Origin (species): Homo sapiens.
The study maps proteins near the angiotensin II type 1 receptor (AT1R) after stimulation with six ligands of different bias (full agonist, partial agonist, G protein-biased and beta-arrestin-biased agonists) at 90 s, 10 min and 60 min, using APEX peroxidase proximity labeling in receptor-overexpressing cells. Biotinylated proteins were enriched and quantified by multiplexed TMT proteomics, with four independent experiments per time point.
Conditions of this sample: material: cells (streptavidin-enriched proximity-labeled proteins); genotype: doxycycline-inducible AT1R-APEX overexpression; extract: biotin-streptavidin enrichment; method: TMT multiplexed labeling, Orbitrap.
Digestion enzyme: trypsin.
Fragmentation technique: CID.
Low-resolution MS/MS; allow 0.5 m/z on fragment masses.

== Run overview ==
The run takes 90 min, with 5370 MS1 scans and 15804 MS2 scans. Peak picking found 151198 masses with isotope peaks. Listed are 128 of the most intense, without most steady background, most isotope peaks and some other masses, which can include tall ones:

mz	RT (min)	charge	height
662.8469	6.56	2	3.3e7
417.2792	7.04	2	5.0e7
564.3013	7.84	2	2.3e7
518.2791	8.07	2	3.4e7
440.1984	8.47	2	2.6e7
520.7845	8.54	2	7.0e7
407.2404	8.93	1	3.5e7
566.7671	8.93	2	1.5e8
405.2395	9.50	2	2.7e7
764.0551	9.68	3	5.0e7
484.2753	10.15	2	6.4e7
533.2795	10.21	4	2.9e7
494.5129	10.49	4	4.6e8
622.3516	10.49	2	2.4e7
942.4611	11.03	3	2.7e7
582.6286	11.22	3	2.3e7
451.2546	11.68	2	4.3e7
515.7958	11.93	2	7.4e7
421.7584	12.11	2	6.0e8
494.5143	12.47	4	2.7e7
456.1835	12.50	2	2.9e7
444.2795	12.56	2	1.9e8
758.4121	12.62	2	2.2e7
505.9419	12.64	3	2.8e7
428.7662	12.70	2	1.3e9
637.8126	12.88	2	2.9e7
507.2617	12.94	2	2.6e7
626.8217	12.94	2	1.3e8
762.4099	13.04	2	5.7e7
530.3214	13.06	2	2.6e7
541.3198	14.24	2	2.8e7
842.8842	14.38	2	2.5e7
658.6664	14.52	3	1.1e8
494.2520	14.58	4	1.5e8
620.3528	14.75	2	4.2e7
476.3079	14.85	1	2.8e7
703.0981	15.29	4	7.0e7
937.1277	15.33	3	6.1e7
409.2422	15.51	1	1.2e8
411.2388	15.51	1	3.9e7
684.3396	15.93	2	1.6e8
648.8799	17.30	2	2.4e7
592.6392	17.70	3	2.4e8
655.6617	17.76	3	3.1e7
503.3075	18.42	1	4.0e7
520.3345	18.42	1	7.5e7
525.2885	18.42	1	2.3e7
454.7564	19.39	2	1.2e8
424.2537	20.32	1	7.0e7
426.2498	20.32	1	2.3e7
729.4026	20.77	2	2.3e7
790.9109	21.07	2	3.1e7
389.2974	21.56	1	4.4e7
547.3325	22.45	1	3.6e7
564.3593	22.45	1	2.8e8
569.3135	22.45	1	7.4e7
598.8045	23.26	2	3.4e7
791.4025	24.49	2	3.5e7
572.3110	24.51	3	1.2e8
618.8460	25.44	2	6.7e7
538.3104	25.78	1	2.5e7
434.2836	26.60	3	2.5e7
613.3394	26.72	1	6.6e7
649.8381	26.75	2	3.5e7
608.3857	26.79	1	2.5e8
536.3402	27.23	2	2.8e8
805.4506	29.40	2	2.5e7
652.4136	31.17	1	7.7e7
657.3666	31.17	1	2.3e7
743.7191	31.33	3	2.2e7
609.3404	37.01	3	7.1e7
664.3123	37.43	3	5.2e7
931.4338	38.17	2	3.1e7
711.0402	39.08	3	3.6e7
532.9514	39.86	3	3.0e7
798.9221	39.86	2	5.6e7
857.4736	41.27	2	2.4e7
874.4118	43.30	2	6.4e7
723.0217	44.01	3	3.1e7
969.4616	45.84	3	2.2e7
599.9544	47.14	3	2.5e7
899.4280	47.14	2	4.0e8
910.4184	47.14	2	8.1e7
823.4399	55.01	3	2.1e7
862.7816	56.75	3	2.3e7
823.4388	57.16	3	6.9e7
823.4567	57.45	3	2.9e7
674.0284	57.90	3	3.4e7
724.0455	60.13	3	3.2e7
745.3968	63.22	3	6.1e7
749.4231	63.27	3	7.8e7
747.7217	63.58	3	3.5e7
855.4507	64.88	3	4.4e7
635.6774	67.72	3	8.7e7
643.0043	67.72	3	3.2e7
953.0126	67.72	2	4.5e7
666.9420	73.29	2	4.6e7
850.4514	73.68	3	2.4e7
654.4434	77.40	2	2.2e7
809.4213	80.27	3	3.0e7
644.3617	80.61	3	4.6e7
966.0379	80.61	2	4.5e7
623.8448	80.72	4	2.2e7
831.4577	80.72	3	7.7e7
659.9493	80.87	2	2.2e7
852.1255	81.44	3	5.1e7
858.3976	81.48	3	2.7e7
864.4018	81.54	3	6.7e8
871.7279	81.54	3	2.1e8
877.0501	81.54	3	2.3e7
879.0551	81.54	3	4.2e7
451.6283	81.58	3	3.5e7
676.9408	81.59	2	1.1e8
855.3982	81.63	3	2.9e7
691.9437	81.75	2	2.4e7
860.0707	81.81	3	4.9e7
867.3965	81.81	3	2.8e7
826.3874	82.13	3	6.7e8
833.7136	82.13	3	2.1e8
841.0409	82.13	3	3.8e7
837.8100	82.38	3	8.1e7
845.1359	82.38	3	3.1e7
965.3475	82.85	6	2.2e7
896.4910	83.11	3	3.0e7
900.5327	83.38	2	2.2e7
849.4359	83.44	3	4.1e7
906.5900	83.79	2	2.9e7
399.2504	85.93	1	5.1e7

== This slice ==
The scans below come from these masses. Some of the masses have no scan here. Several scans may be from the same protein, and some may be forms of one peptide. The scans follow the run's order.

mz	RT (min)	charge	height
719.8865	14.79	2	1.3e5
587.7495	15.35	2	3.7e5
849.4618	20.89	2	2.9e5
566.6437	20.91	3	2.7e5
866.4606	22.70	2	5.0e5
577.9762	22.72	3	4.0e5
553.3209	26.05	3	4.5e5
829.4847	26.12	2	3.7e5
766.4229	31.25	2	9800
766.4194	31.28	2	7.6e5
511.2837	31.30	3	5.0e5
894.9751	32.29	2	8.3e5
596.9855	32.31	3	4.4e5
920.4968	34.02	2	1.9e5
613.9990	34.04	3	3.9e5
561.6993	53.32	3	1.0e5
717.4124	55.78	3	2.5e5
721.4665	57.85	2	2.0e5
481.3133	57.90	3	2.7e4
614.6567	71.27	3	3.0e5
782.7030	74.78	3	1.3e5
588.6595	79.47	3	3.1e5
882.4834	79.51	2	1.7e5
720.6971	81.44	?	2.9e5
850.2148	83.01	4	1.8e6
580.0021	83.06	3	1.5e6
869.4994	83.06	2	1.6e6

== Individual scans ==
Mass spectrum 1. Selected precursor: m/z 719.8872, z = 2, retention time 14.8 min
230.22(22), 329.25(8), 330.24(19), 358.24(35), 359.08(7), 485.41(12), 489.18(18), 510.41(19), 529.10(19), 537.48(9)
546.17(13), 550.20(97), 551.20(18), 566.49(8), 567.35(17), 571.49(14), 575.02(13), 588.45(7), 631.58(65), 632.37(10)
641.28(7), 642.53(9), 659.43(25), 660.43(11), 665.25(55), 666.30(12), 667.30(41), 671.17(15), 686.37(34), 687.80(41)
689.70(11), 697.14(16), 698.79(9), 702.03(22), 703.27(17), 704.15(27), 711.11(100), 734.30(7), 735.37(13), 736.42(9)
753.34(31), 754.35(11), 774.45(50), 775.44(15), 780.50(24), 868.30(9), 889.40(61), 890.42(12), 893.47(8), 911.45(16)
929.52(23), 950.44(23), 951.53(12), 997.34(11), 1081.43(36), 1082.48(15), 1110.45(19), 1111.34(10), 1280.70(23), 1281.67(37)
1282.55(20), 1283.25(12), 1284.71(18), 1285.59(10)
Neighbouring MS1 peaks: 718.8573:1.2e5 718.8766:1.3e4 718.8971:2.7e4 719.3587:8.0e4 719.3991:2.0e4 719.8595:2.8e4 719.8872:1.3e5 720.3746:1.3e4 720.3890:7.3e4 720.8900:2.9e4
Peptide matches: {"[+229.1629]-QMGIDDSSK[+229.1629]": "99%"}
From: Adenylate cyclase type 6 (ADCY6, O43306)
Peaks accounted for:
mz,ion
330.24,a1
358.24,b1
359.08,b1 13C
489.18,b2
529.10,b3-NH3
546.17,b3
550.20,y3
551.20,y3 13C
641.28,b4-H2O
659.43,b4
660.43,b4 13C
665.25,y4
666.30,y4 13C
711.11,parent-H2O++
774.45,b5
775.44,b5 13C
780.50,y5
889.40,b6
890.42,b6 13C
893.47,y6
950.44,y7
951.53,y7 13C
1081.43,y8
1082.48,y8 13C

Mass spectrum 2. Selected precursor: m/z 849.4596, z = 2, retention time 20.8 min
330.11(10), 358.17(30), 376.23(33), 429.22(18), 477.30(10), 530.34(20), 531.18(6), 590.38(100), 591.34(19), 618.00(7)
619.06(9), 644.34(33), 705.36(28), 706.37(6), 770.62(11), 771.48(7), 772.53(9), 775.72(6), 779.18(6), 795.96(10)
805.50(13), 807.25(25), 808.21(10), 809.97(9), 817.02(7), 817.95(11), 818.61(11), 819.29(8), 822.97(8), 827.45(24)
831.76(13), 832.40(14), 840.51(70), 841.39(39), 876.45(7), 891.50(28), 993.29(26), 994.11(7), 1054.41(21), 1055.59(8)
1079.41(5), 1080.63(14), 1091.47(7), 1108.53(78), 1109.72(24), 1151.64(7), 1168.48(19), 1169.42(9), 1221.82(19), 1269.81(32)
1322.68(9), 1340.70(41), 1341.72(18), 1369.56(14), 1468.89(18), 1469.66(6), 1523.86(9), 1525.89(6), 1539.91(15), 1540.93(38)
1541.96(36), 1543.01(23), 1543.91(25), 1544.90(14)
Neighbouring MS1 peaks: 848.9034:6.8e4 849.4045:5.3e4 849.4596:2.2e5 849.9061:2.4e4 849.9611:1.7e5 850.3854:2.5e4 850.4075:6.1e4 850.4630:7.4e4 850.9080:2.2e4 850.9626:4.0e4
Peptide matches: {"[+229.1629]-QATNYGEDLTK[+229.1629]": "99%"}
From: Reticulocalbin-1 (RCN1, Q15293)
Peaks accounted for:
mz,ion
330.11,a1
358.17,b1
376.23,y1
429.22,b2
477.30,y2
530.34,b3
531.18,b3 13C
590.38,y3
591.34,y3 13C
644.34,b4
705.36,y4
706.37,y4 13C
807.25,b5
808.21,b5 13C
840.51,parent-H2O++
891.50,y6
1054.41,y7
1055.59,y7 13C
1091.47,b8-NH3
1108.53,b8
1109.72,b8 13C
1151.64,y8-NH3
1168.48,y8
1169.42,y8 13C
1269.81,y9
1322.68,b10 or y10-H2O
1340.70,y10
1341.72,y10 13C

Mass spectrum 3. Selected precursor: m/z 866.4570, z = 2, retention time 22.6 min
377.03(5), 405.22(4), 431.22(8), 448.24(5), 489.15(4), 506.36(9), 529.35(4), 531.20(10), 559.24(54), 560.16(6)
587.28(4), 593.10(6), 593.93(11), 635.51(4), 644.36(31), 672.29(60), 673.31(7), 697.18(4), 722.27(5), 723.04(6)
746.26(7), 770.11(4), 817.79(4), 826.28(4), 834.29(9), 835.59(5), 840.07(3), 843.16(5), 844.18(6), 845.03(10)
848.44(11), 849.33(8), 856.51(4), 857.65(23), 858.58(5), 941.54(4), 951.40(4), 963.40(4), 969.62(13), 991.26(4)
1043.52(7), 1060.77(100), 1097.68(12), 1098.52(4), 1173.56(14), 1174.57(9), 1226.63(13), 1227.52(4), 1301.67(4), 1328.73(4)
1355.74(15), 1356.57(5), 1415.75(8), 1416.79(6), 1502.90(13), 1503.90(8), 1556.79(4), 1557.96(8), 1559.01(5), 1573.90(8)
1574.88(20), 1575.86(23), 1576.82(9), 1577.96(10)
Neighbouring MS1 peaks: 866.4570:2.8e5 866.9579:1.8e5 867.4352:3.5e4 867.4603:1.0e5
Peptide matches: {"[+229.1629]-SGGQLPSLQEETTR": "99%"}
From: Protein FAM171A1 (FAM171A1, Q5VUB5)
Peaks accounted for:
mz,ion
431.22,b3
506.36,y4
531.20,a4 or y9++
559.24,b4
560.16,b4 13C
587.28,y10++
635.51,y5
644.36,a5
672.29,b5
673.31,b5 13C
856.51,b7
857.65,parent-H2O++
941.54,a8
963.40,y8
969.62,b8
1043.52,y9-NH3
1060.77,y9
1097.68,b9
1098.52,b9 13C
1173.56,y10
1174.57,y10 13C
1226.63,b10
1227.52,b10 13C
1301.67,y11
1355.74,b11
1356.57,b11 13C
1415.75,y13
1416.79,y13 13C
1557.96,b13
1559.01,b13 13C

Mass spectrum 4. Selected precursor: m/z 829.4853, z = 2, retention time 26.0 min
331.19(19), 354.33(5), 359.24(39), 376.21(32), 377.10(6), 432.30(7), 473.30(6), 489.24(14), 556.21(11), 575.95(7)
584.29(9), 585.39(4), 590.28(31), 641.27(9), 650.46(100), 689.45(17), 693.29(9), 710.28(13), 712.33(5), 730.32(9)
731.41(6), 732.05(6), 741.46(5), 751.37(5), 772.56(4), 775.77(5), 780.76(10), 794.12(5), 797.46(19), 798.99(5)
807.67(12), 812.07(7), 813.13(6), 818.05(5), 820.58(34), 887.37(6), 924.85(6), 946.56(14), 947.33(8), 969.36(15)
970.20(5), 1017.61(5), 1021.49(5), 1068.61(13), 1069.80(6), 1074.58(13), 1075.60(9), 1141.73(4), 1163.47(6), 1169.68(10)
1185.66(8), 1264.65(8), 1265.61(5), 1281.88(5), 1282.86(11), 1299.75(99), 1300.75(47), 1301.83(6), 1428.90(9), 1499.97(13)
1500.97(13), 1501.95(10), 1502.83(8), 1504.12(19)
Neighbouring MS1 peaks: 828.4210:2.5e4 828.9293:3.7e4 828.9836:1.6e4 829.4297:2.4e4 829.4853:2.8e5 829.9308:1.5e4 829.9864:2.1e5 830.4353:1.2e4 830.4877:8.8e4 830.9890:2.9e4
Peptide matches: {"[+229.1629]-EPGAGAQEVTLK[+229.1629]": "99%"}
From: Protein FAM171A1 (FAM171A1, Q5VUB5)
Peaks accounted for:
mz,ion
331.19,a1
359.24,b1
376.21,y1
377.10,y1 13C
489.24,y2
556.21,a4
584.29,b4
585.39,b4 13C
590.28,y3
641.27,b5
650.46,y11++
689.45,y4
712.33,b6
820.58,parent-H2O++
946.56,y6
969.36,b8
970.20,b8 13C
1017.61,y7
1068.61,b9
1069.80,b9 13C
1074.58,y8
1075.60,y8 13C
1169.68,b10
1185.66,y10-NH3
1264.65,b11-H2O
1281.88,y11-H2O
1282.86,b11 or y11-NH3
1299.75,y11
1300.75,y11 13C

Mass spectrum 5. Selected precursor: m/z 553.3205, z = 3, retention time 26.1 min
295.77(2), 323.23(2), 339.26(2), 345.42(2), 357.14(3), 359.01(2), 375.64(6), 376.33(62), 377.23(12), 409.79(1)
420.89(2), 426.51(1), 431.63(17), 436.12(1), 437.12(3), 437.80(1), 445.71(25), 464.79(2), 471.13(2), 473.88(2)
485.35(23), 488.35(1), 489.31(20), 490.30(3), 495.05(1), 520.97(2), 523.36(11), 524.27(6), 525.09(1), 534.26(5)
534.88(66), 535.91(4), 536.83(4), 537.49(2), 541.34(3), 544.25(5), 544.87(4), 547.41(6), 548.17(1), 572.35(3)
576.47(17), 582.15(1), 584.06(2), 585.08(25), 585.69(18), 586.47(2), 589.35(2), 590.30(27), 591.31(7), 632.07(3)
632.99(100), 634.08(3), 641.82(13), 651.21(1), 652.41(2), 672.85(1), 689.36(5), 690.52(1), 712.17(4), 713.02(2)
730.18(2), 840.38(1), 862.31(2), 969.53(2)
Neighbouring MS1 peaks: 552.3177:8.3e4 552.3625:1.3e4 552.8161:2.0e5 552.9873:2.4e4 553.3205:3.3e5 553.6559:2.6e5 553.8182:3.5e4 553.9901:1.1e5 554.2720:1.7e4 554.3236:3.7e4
The same neutral mass as scan 4, in a different charge state and at about the same time. Recurring here: that scan's b6, b8, y1, y2, y3 and y4.
Peptide matches: {"[+229.1629]-EPGAGAQEVTLK[+229.1629]": "99%"}
From: Protein FAM171A1 (FAM171A1, Q5VUB5)
Peaks accounted for:
mz,ion
295.77,y3++
376.33,y1
377.23,y1 13C
473.88,y6++
485.35,b8++ or a3
489.31,y2
490.30,y2 13C
534.88,b9++
572.35,y3-H2O
576.47,b10-H2O++
585.08,b10++
590.30,y3
591.31,y3 13C
632.99,b11-H2O++
689.36,y4
690.52,y4 13C
712.17,b6
713.02,b6 13C
969.53,b8

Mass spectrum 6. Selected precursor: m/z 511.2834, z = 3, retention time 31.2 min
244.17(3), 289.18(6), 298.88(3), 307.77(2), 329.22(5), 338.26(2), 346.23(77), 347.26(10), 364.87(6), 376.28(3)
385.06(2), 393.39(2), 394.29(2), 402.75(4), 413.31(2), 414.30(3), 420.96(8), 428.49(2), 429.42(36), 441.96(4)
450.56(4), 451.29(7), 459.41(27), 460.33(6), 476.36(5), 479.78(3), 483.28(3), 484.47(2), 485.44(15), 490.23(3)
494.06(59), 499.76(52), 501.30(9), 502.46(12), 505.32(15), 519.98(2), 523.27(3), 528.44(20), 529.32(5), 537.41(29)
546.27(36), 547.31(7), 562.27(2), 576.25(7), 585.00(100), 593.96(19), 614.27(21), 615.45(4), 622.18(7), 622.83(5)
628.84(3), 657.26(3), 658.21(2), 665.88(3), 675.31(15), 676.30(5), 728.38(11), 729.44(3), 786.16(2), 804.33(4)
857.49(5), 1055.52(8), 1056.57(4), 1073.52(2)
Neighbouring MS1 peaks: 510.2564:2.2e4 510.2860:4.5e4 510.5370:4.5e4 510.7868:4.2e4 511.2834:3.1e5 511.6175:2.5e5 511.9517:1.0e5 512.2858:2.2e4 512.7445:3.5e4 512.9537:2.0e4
Peptide matches: {"[+229.1629]-ALSLNEESLGNR": "99%"}
From: Eukaryotic translation initiation factor 4B (EIF4B, P23588)
Peaks accounted for:
mz,ion
289.18,y2
338.26,y6++
346.23,y3
402.75,y7++
414.30,b2
429.42,b6++
459.41,y4 or y8++
483.28,b3-H2O
494.06,b7++
501.30,b3
505.32,parent-H2O+++
528.44,b8-H2O++
537.41,b8++
546.27,y5
547.31,y5 13C
585.00,b9-H2O++
593.96,b9++
614.27,b4
615.45,b4 13C
657.26,y6-H2O
675.31,y6
676.30,y6 13C
728.38,b5
729.44,b5 13C
804.33,y7
857.49,b6
1055.52,b8-H2O
1056.57,b8-H2O 13C
1073.52,b8

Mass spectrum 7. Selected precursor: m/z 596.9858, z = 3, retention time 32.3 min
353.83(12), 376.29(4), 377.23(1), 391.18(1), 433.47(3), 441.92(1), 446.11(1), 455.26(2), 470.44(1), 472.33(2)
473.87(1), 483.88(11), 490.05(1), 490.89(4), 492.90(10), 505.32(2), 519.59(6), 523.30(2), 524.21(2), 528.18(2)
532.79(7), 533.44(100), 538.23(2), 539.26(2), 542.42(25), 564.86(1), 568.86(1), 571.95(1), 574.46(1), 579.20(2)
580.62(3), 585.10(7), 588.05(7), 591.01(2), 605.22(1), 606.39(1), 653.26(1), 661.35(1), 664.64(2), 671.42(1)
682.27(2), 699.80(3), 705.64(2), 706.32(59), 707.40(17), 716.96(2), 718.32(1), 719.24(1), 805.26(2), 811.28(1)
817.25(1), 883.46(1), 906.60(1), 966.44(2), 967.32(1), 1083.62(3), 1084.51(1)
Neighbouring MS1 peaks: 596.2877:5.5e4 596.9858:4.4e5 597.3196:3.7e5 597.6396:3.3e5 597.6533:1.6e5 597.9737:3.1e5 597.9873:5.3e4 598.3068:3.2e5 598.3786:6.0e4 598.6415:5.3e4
Peptide matches: {"[+229.1629]-PASPATETVPAFSER": "90%"}
From: Staphylococcal nuclease domain-containing protein 1 (SND1, Q7KZF4)
Peaks accounted for:
mz,ion
353.83,y6++
483.88,b8-H2O++
492.90,b8++
533.44,b9-H2O++
542.42,b9++
699.80,b12++
706.32,y6
707.40,y6 13C
805.26,y7
966.44,b8-H2O
967.32,b8-H2O 13C
1083.62,b9
1084.51,b9 13C

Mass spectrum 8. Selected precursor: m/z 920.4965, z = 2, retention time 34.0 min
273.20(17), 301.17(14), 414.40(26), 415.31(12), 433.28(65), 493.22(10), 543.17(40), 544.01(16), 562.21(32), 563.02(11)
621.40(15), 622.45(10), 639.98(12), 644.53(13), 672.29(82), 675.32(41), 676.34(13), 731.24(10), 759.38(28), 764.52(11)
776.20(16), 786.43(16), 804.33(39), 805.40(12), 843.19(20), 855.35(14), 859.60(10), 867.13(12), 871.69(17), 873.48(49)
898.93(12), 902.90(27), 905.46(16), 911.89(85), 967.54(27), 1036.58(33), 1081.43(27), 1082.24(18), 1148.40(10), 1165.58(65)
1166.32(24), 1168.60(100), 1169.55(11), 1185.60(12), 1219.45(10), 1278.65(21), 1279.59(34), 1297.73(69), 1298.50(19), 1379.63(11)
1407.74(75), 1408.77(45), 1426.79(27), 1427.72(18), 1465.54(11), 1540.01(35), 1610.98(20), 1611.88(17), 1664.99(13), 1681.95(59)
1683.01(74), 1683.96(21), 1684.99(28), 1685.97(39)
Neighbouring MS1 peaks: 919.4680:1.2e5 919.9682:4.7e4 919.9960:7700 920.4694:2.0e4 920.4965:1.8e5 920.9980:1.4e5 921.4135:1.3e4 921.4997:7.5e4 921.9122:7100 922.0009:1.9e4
Peptide matches: {"[+229.1629]-ALEESNYELEGK[+229.1629]": "99%"}
From: Keratin, type I cytoskeletal 10 (KRT10, P13645) (or a close relative), a common contaminant
Peaks accounted for:
mz,ion
273.20,a1
301.17,b1
414.40,b2
433.28,y2
543.17,b3
544.01,b3 13C
562.21,y3
563.02,y3 13C
672.29,b4
675.32,y4
676.34,y4 13C
759.38,b5
786.43,y5-H2O
804.33,y5
805.40,y5 13C
855.35,b6-H2O
873.48,b6
911.89,parent-H2O++
967.54,y6
1036.58,b7
1081.43,y7
1082.24,y7 13C
1148.40,b8-NH3
1165.58,b8
1168.60,y8
1169.55,y8 13C
1278.65,b9
1297.73,y9
1407.74,b10
1408.77,b10 13C
1426.79,y10
1427.72,y10 13C
1540.01,y11

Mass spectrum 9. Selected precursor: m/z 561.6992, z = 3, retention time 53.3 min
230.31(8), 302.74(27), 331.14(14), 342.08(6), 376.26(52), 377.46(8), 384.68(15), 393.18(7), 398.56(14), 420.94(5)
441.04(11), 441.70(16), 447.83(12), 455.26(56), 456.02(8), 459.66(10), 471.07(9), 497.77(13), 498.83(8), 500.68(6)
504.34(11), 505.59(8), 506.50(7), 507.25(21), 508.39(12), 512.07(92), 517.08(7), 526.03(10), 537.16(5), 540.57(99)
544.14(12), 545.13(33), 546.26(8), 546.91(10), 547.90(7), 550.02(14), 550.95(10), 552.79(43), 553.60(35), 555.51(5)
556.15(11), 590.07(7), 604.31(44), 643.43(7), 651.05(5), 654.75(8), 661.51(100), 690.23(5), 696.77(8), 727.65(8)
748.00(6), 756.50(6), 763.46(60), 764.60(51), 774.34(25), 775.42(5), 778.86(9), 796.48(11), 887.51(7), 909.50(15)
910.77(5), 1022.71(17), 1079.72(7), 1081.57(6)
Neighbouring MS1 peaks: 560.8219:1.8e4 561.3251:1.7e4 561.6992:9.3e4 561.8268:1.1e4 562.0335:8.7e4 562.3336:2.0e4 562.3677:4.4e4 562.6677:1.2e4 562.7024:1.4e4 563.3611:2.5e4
Peptide matches: {"[+229.1629]-TRPVIILGPMK[+229.1629]": "99%"}
From: Disks large homolog 1 (DLG1, Q12959) (or a close relative)
Peaks accounted for:
mz,ion
302.74,y3++
331.14,b1
342.08,b4++
376.26,y1
377.46,y1 13C
398.56,b5++
455.26,b6++
500.68,y7++
507.25,y2
512.07,b7++
540.57,b8++
604.31,y3
654.75,b10++
661.51,y4
774.34,y5
775.42,y5 13C
796.48,b5
887.51,y6
909.50,b6
1022.71,b7
1079.72,b8

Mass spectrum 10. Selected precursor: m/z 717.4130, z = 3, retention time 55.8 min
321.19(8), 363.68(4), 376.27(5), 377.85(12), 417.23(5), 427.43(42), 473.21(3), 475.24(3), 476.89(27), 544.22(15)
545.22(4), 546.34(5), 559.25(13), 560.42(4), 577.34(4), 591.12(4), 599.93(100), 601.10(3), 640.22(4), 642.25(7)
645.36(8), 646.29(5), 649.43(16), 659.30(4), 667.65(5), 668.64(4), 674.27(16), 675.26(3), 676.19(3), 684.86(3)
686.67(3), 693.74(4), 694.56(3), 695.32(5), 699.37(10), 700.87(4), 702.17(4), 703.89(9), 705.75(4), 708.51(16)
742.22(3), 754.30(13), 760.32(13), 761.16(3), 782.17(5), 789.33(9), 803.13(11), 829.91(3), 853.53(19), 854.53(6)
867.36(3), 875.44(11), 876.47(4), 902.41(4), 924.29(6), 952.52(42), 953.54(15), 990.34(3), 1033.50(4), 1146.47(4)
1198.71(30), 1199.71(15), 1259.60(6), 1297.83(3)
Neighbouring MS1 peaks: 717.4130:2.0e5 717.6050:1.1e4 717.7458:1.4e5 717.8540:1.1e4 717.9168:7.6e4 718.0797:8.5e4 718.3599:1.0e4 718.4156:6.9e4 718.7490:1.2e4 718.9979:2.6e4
Peptide matches: {"[+229.1629]-VSQPLVVPADQQLEIER": "90%"}
From: Protein FAM171A1 (FAM171A1, Q5VUB5)
Peaks accounted for:
mz,ion
377.85,b5++
417.23,y3
427.43,b6++
476.89,b7++
544.22,b3
545.22,b3 13C
546.34,y4
599.93,y10++
642.25,y5-NH3
649.43,y11++
659.30,y5
699.37,y12++
754.30,b5
803.13,b13++
853.53,b6
854.53,b6 13C
952.52,b7
953.54,b7 13C
1198.71,y10
1199.71,y10 13C

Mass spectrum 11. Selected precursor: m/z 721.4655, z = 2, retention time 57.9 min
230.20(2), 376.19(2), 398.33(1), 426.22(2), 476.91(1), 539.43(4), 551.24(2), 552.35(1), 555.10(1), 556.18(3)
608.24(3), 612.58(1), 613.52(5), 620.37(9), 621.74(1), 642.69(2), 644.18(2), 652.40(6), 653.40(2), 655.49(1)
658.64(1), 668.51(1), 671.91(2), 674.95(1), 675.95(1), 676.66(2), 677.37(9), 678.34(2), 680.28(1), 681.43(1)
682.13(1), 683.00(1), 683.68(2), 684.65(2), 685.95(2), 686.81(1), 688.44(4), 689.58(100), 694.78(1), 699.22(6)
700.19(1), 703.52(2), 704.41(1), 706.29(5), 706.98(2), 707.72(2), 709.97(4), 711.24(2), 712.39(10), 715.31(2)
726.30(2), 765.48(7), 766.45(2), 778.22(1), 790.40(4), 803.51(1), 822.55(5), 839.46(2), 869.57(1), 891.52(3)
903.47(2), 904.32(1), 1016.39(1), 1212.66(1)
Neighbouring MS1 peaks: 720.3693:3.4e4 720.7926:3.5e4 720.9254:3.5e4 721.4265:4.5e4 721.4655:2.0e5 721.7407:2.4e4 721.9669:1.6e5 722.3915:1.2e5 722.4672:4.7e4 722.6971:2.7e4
Peptide matches: {"[+229.1629]-PVIILGPM[+15.9949]K[+229.1629]": "99%"}
From: Disks large homolog 1 (DLG1, Q12959) (or a close relative)
Peaks accounted for:
mz,ion
426.22,b2
539.43,b3
620.37,y3
652.40,b4
653.40,b4 13C
677.37,y4
678.34,y4 13C
712.39,parent-H2O++
765.48,b5
766.45,b5 13C
790.40,y5
822.55,b6
891.52,a7
903.47,y6
904.32,y6 13C

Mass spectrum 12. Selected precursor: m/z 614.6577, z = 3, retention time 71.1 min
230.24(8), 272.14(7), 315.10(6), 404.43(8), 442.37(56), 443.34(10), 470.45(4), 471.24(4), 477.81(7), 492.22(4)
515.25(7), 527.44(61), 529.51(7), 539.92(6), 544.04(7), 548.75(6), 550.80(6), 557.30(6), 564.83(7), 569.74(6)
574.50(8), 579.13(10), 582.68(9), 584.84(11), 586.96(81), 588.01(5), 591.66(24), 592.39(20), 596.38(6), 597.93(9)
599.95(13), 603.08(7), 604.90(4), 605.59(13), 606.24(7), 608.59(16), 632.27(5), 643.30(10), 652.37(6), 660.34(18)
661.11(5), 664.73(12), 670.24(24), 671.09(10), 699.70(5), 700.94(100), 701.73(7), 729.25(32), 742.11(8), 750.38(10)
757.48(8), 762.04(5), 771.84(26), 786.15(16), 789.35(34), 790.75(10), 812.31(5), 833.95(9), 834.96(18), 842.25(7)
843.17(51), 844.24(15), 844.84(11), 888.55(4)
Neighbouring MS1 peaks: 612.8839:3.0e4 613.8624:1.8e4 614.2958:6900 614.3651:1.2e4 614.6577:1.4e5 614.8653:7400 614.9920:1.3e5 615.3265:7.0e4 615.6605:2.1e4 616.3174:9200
Peptide matches: {"[+229.1629]-LTSEEVFDLDGIPR with a sodium ion in place of a proton (+21.982 Da) (unlocalised)": "90%"}
From: Serine/threonine-protein phosphatase 2B catalytic subunit beta isoform (PPP3CB, P16298)
Peaks accounted for:
mz,ion
272.14,y2
404.43,y7++
442.37,y4
443.34,y4 13C
477.81,y8++
527.44,y9++
557.30,y5
586.96,b8++
591.66,y10++
643.30,b9++
652.37,y6-H2O
660.34,b4
670.24,y6
671.09,y6 13C
700.94,b10++
729.25,b11++
750.38,y13++
786.15,b12++
789.35,b5
888.55,b6

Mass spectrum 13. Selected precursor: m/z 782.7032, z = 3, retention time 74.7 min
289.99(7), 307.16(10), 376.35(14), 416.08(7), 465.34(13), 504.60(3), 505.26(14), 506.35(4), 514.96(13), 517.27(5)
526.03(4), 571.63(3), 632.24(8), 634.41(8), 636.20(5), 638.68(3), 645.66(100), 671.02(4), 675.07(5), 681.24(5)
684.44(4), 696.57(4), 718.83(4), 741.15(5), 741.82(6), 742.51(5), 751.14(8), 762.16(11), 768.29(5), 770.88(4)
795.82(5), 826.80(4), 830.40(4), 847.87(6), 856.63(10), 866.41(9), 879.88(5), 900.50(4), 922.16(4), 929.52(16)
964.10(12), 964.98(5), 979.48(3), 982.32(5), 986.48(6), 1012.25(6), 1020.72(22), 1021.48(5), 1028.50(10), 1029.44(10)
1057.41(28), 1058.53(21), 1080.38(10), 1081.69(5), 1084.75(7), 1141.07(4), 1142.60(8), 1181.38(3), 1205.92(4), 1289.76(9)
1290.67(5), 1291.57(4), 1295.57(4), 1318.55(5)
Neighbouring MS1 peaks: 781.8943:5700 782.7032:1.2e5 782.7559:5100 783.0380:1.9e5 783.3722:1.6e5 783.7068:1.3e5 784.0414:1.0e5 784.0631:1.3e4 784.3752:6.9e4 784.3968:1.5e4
Peptide matches: {"[+229.1629]-DTAQQGVVNFPYDDFIQC[+57.0215]": "90%"}
From: Sorcin (SRI, P30626)
Peaks accounted for:
mz,ion
307.16,y2
465.34,b7++
514.96,b8++
517.27,b3
645.66,b10++
830.40,b6
929.52,b7
964.10,b15++
1020.72,b16++
1028.50,b8
1057.41,y8
1058.53,y8 13C
1084.75,b17++
1142.60,b9
1289.76,b10
1290.67,b10 13C
1318.55,y10

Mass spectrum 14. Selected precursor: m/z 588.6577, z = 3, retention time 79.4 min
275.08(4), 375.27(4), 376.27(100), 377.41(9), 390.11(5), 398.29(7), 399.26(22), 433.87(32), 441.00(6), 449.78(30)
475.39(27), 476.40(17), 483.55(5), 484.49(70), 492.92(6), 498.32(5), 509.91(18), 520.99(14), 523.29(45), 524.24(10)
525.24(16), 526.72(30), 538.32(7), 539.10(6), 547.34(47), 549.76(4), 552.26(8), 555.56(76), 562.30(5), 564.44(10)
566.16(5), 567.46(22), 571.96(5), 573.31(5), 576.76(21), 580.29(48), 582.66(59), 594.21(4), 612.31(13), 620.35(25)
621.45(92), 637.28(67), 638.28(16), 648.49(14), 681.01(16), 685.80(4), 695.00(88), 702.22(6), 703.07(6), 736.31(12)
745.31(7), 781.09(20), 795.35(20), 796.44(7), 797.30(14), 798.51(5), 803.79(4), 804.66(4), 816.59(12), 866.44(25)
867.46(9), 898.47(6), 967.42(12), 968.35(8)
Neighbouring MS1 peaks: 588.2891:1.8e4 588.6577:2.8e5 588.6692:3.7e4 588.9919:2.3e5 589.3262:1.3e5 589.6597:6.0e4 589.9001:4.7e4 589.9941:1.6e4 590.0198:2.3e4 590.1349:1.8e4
Peptide matches: {"[+229.1629]-SIFAFATC[+57.0215]GGFK[+229.1629]": "99%"}
From: Synaptophysin-like protein 1 (SYPL1, Q16563)
Peaks accounted for:
mz,ion
376.27,y1
377.41,y1 13C
399.26,y5++
433.87,b6++
449.78,y6++
475.39,b7-H2O++
484.49,b7++
523.29,y2
524.24,y2 13C
549.76,y8-H2O++
562.30,y3-H2O
564.44,b8++
580.29,y3
582.66,parent-H2O+++
594.21,y9++
612.31,b10-H2O++
620.35,y4-NH3 or a4
621.45,b10++
637.28,y4
638.28,y4 13C
685.80,b11-H2O++
695.00,b11++
795.35,b5
796.44,b5 13C
797.30,y5
866.44,b6
867.46,b6 13C
898.47,y6
967.42,b7
968.35,b7 13C

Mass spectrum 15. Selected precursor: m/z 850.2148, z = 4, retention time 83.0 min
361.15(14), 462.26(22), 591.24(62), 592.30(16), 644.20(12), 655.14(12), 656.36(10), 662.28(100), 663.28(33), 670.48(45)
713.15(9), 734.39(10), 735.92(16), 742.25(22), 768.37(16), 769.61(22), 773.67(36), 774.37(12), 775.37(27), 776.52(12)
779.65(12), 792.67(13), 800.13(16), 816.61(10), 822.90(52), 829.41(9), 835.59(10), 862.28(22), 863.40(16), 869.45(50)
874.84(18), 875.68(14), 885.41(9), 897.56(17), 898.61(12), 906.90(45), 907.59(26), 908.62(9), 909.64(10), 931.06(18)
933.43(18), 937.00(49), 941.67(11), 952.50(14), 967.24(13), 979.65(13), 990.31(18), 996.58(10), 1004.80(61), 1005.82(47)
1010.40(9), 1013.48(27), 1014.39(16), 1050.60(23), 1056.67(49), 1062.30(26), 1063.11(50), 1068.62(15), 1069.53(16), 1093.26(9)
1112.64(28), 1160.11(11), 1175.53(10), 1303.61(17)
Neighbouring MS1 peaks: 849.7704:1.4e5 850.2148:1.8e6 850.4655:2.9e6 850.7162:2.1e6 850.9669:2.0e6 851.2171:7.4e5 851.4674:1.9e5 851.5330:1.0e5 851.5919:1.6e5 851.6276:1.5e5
Peptide matches: {"NVQALEIELQSQLALK[+229.1629]QSLEASLAETEGR": "99%"}
From: Keratin, type I cytoskeletal 10 (KRT10, P13645) (or a close relative), a common contaminant
Peaks accounted for:
mz,ion
361.15,y3
462.26,y4
591.24,y5
592.30,y5 13C
662.28,y6
663.28,y6 13C
768.37,b7
769.61,b14++
775.37,y7
776.52,y7 13C
862.28,y8
869.45,a8
897.56,b8
898.61,b8 13C
931.06,y15++
933.43,y9
1004.80,b16++
1068.62,b17++
1175.53,y11

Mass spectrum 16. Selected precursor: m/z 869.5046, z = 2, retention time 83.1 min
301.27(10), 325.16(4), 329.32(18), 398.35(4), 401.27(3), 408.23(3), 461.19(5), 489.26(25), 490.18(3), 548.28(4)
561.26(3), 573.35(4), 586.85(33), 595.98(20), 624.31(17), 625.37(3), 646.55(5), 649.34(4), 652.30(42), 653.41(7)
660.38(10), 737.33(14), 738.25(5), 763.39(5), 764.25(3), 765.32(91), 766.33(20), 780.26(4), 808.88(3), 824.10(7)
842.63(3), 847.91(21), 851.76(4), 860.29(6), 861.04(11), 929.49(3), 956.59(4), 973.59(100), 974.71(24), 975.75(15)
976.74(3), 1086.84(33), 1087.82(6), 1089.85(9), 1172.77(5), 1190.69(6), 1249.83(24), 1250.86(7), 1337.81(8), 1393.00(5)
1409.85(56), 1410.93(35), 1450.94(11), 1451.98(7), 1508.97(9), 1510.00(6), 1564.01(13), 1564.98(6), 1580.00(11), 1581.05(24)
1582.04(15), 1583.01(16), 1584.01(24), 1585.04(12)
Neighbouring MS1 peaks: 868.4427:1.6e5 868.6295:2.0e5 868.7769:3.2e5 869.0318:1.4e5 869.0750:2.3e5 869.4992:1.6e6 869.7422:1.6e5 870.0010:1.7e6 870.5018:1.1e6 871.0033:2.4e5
Peptide matches: {"[+229.1629]-VC[+57.0215]YLPLNTFLLR": "99%"}
From: FERM, ARHGEF and pleckstrin domain-containing protein 1 (FARP1, Q9Y4F1)
Peaks accounted for:
mz,ion
301.27,a1
329.32,b1
401.27,y3
461.19,a2
489.26,b2
490.18,b2 13C
548.28,y4
624.31,a3
649.34,y5
652.30,b3
653.41,b3 13C
737.33,a4
763.39,y6
764.25,y6 13C
765.32,b4
766.33,b4 13C
956.59,y8-NH3
973.59,y8
974.71,y8 13C
1086.84,y9
1087.82,y9 13C
1089.85,b7
1172.77,b8-H2O
1190.69,b8
1249.83,y10
1250.86,y10 13C
1337.81,b9
1409.85,y11
1410.93,y11 13C
1450.94,b10
1451.98,b10 13C
1564.01,b11
1564.98,b11 13C

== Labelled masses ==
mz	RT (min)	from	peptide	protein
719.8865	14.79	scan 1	[+229.1629]-QMGIDDSSK[+229.1629]	ADCY6
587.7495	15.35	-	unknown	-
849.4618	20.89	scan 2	[+229.1629]-QATNYGEDLTK[+229.1629]	RCN1
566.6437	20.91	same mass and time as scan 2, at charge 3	[+229.1629]-QATNYGEDLTK[+229.1629]	RCN1
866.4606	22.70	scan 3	[+229.1629]-SGGQLPSLQEETTR	FAM171A1
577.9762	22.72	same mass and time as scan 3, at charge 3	[+229.1629]-SGGQLPSLQEETTR	FAM171A1
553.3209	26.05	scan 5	[+229.1629]-EPGAGAQEVTLK[+229.1629]	FAM171A1
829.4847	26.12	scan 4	[+229.1629]-EPGAGAQEVTLK[+229.1629]	FAM171A1
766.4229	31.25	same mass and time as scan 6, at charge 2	[+229.1629]-ALSLNEESLGNR	EIF4B
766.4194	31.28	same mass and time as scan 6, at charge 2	[+229.1629]-ALSLNEESLGNR	EIF4B
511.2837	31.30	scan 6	[+229.1629]-ALSLNEESLGNR	EIF4B
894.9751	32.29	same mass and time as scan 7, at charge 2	[+229.1629]-PASPATETVPAFSER	SND1
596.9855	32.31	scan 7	[+229.1629]-PASPATETVPAFSER	SND1
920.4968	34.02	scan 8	[+229.1629]-ALEESNYELEGK[+229.1629]	KRT10 (or a close relative), a contaminant
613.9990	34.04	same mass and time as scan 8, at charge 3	[+229.1629]-ALEESNYELEGK[+229.1629]	KRT10 (or a close relative), a contaminant
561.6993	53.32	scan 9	[+229.1629]-TRPVIILGPMK[+229.1629]	DLG1 (or a close relative)
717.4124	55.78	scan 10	[+229.1629]-VSQPLVVPADQQLEIER	FAM171A1
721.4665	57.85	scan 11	[+229.1629]-PVIILGPM[+15.9949]K[+229.1629]	DLG1 (or a close relative)
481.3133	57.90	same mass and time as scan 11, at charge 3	[+229.1629]-PVIILGPM[+15.9949]K[+229.1629]	DLG1 (or a close relative)
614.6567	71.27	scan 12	[+229.1629]-LTSEEVFDLDGIPR with a sodium ion in place of a proton (+21.982 Da); the site is not settled	PPP3CB
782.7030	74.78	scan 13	[+229.1629]-DTAQQGVVNFPYDDFIQC[+57.0215]	SRI
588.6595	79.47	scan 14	[+229.1629]-SIFAFATC[+57.0215]GGFK[+229.1629]	SYPL1
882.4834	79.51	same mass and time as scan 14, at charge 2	[+229.1629]-SIFAFATC[+57.0215]GGFK[+229.1629]	SYPL1
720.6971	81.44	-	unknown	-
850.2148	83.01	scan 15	NVQALEIELQSQLALK[+229.1629]QSLEASLAETEGR	KRT10 (or a close relative), a contaminant
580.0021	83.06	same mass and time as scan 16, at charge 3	[+229.1629]-VC[+57.0215]YLPLNTFLLR	FARP1
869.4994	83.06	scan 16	[+229.1629]-VC[+57.0215]YLPLNTFLLR	FARP1

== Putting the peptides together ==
- Scans 3, 4, 5 and 10: 3 peptides of Protein FAM171A1 (FAM171A1, Q5VUB5). These scans cover residues 26-37, 597-613 and 824-837 of its 890 residues.
- Scans 8 and 15: 2 peptides of Keratin, type I cytoskeletal 10 (KRT10, P13645), a common contaminant. These scans cover residues 166-177 and 371-399 of its 584 residues.
- Scans 9 and 11: 2 peptides of Disks large homolog 1 (DLG1, Q12959). These scans cover residues 714-724 of its 904 residues. Each could also come from a close relative.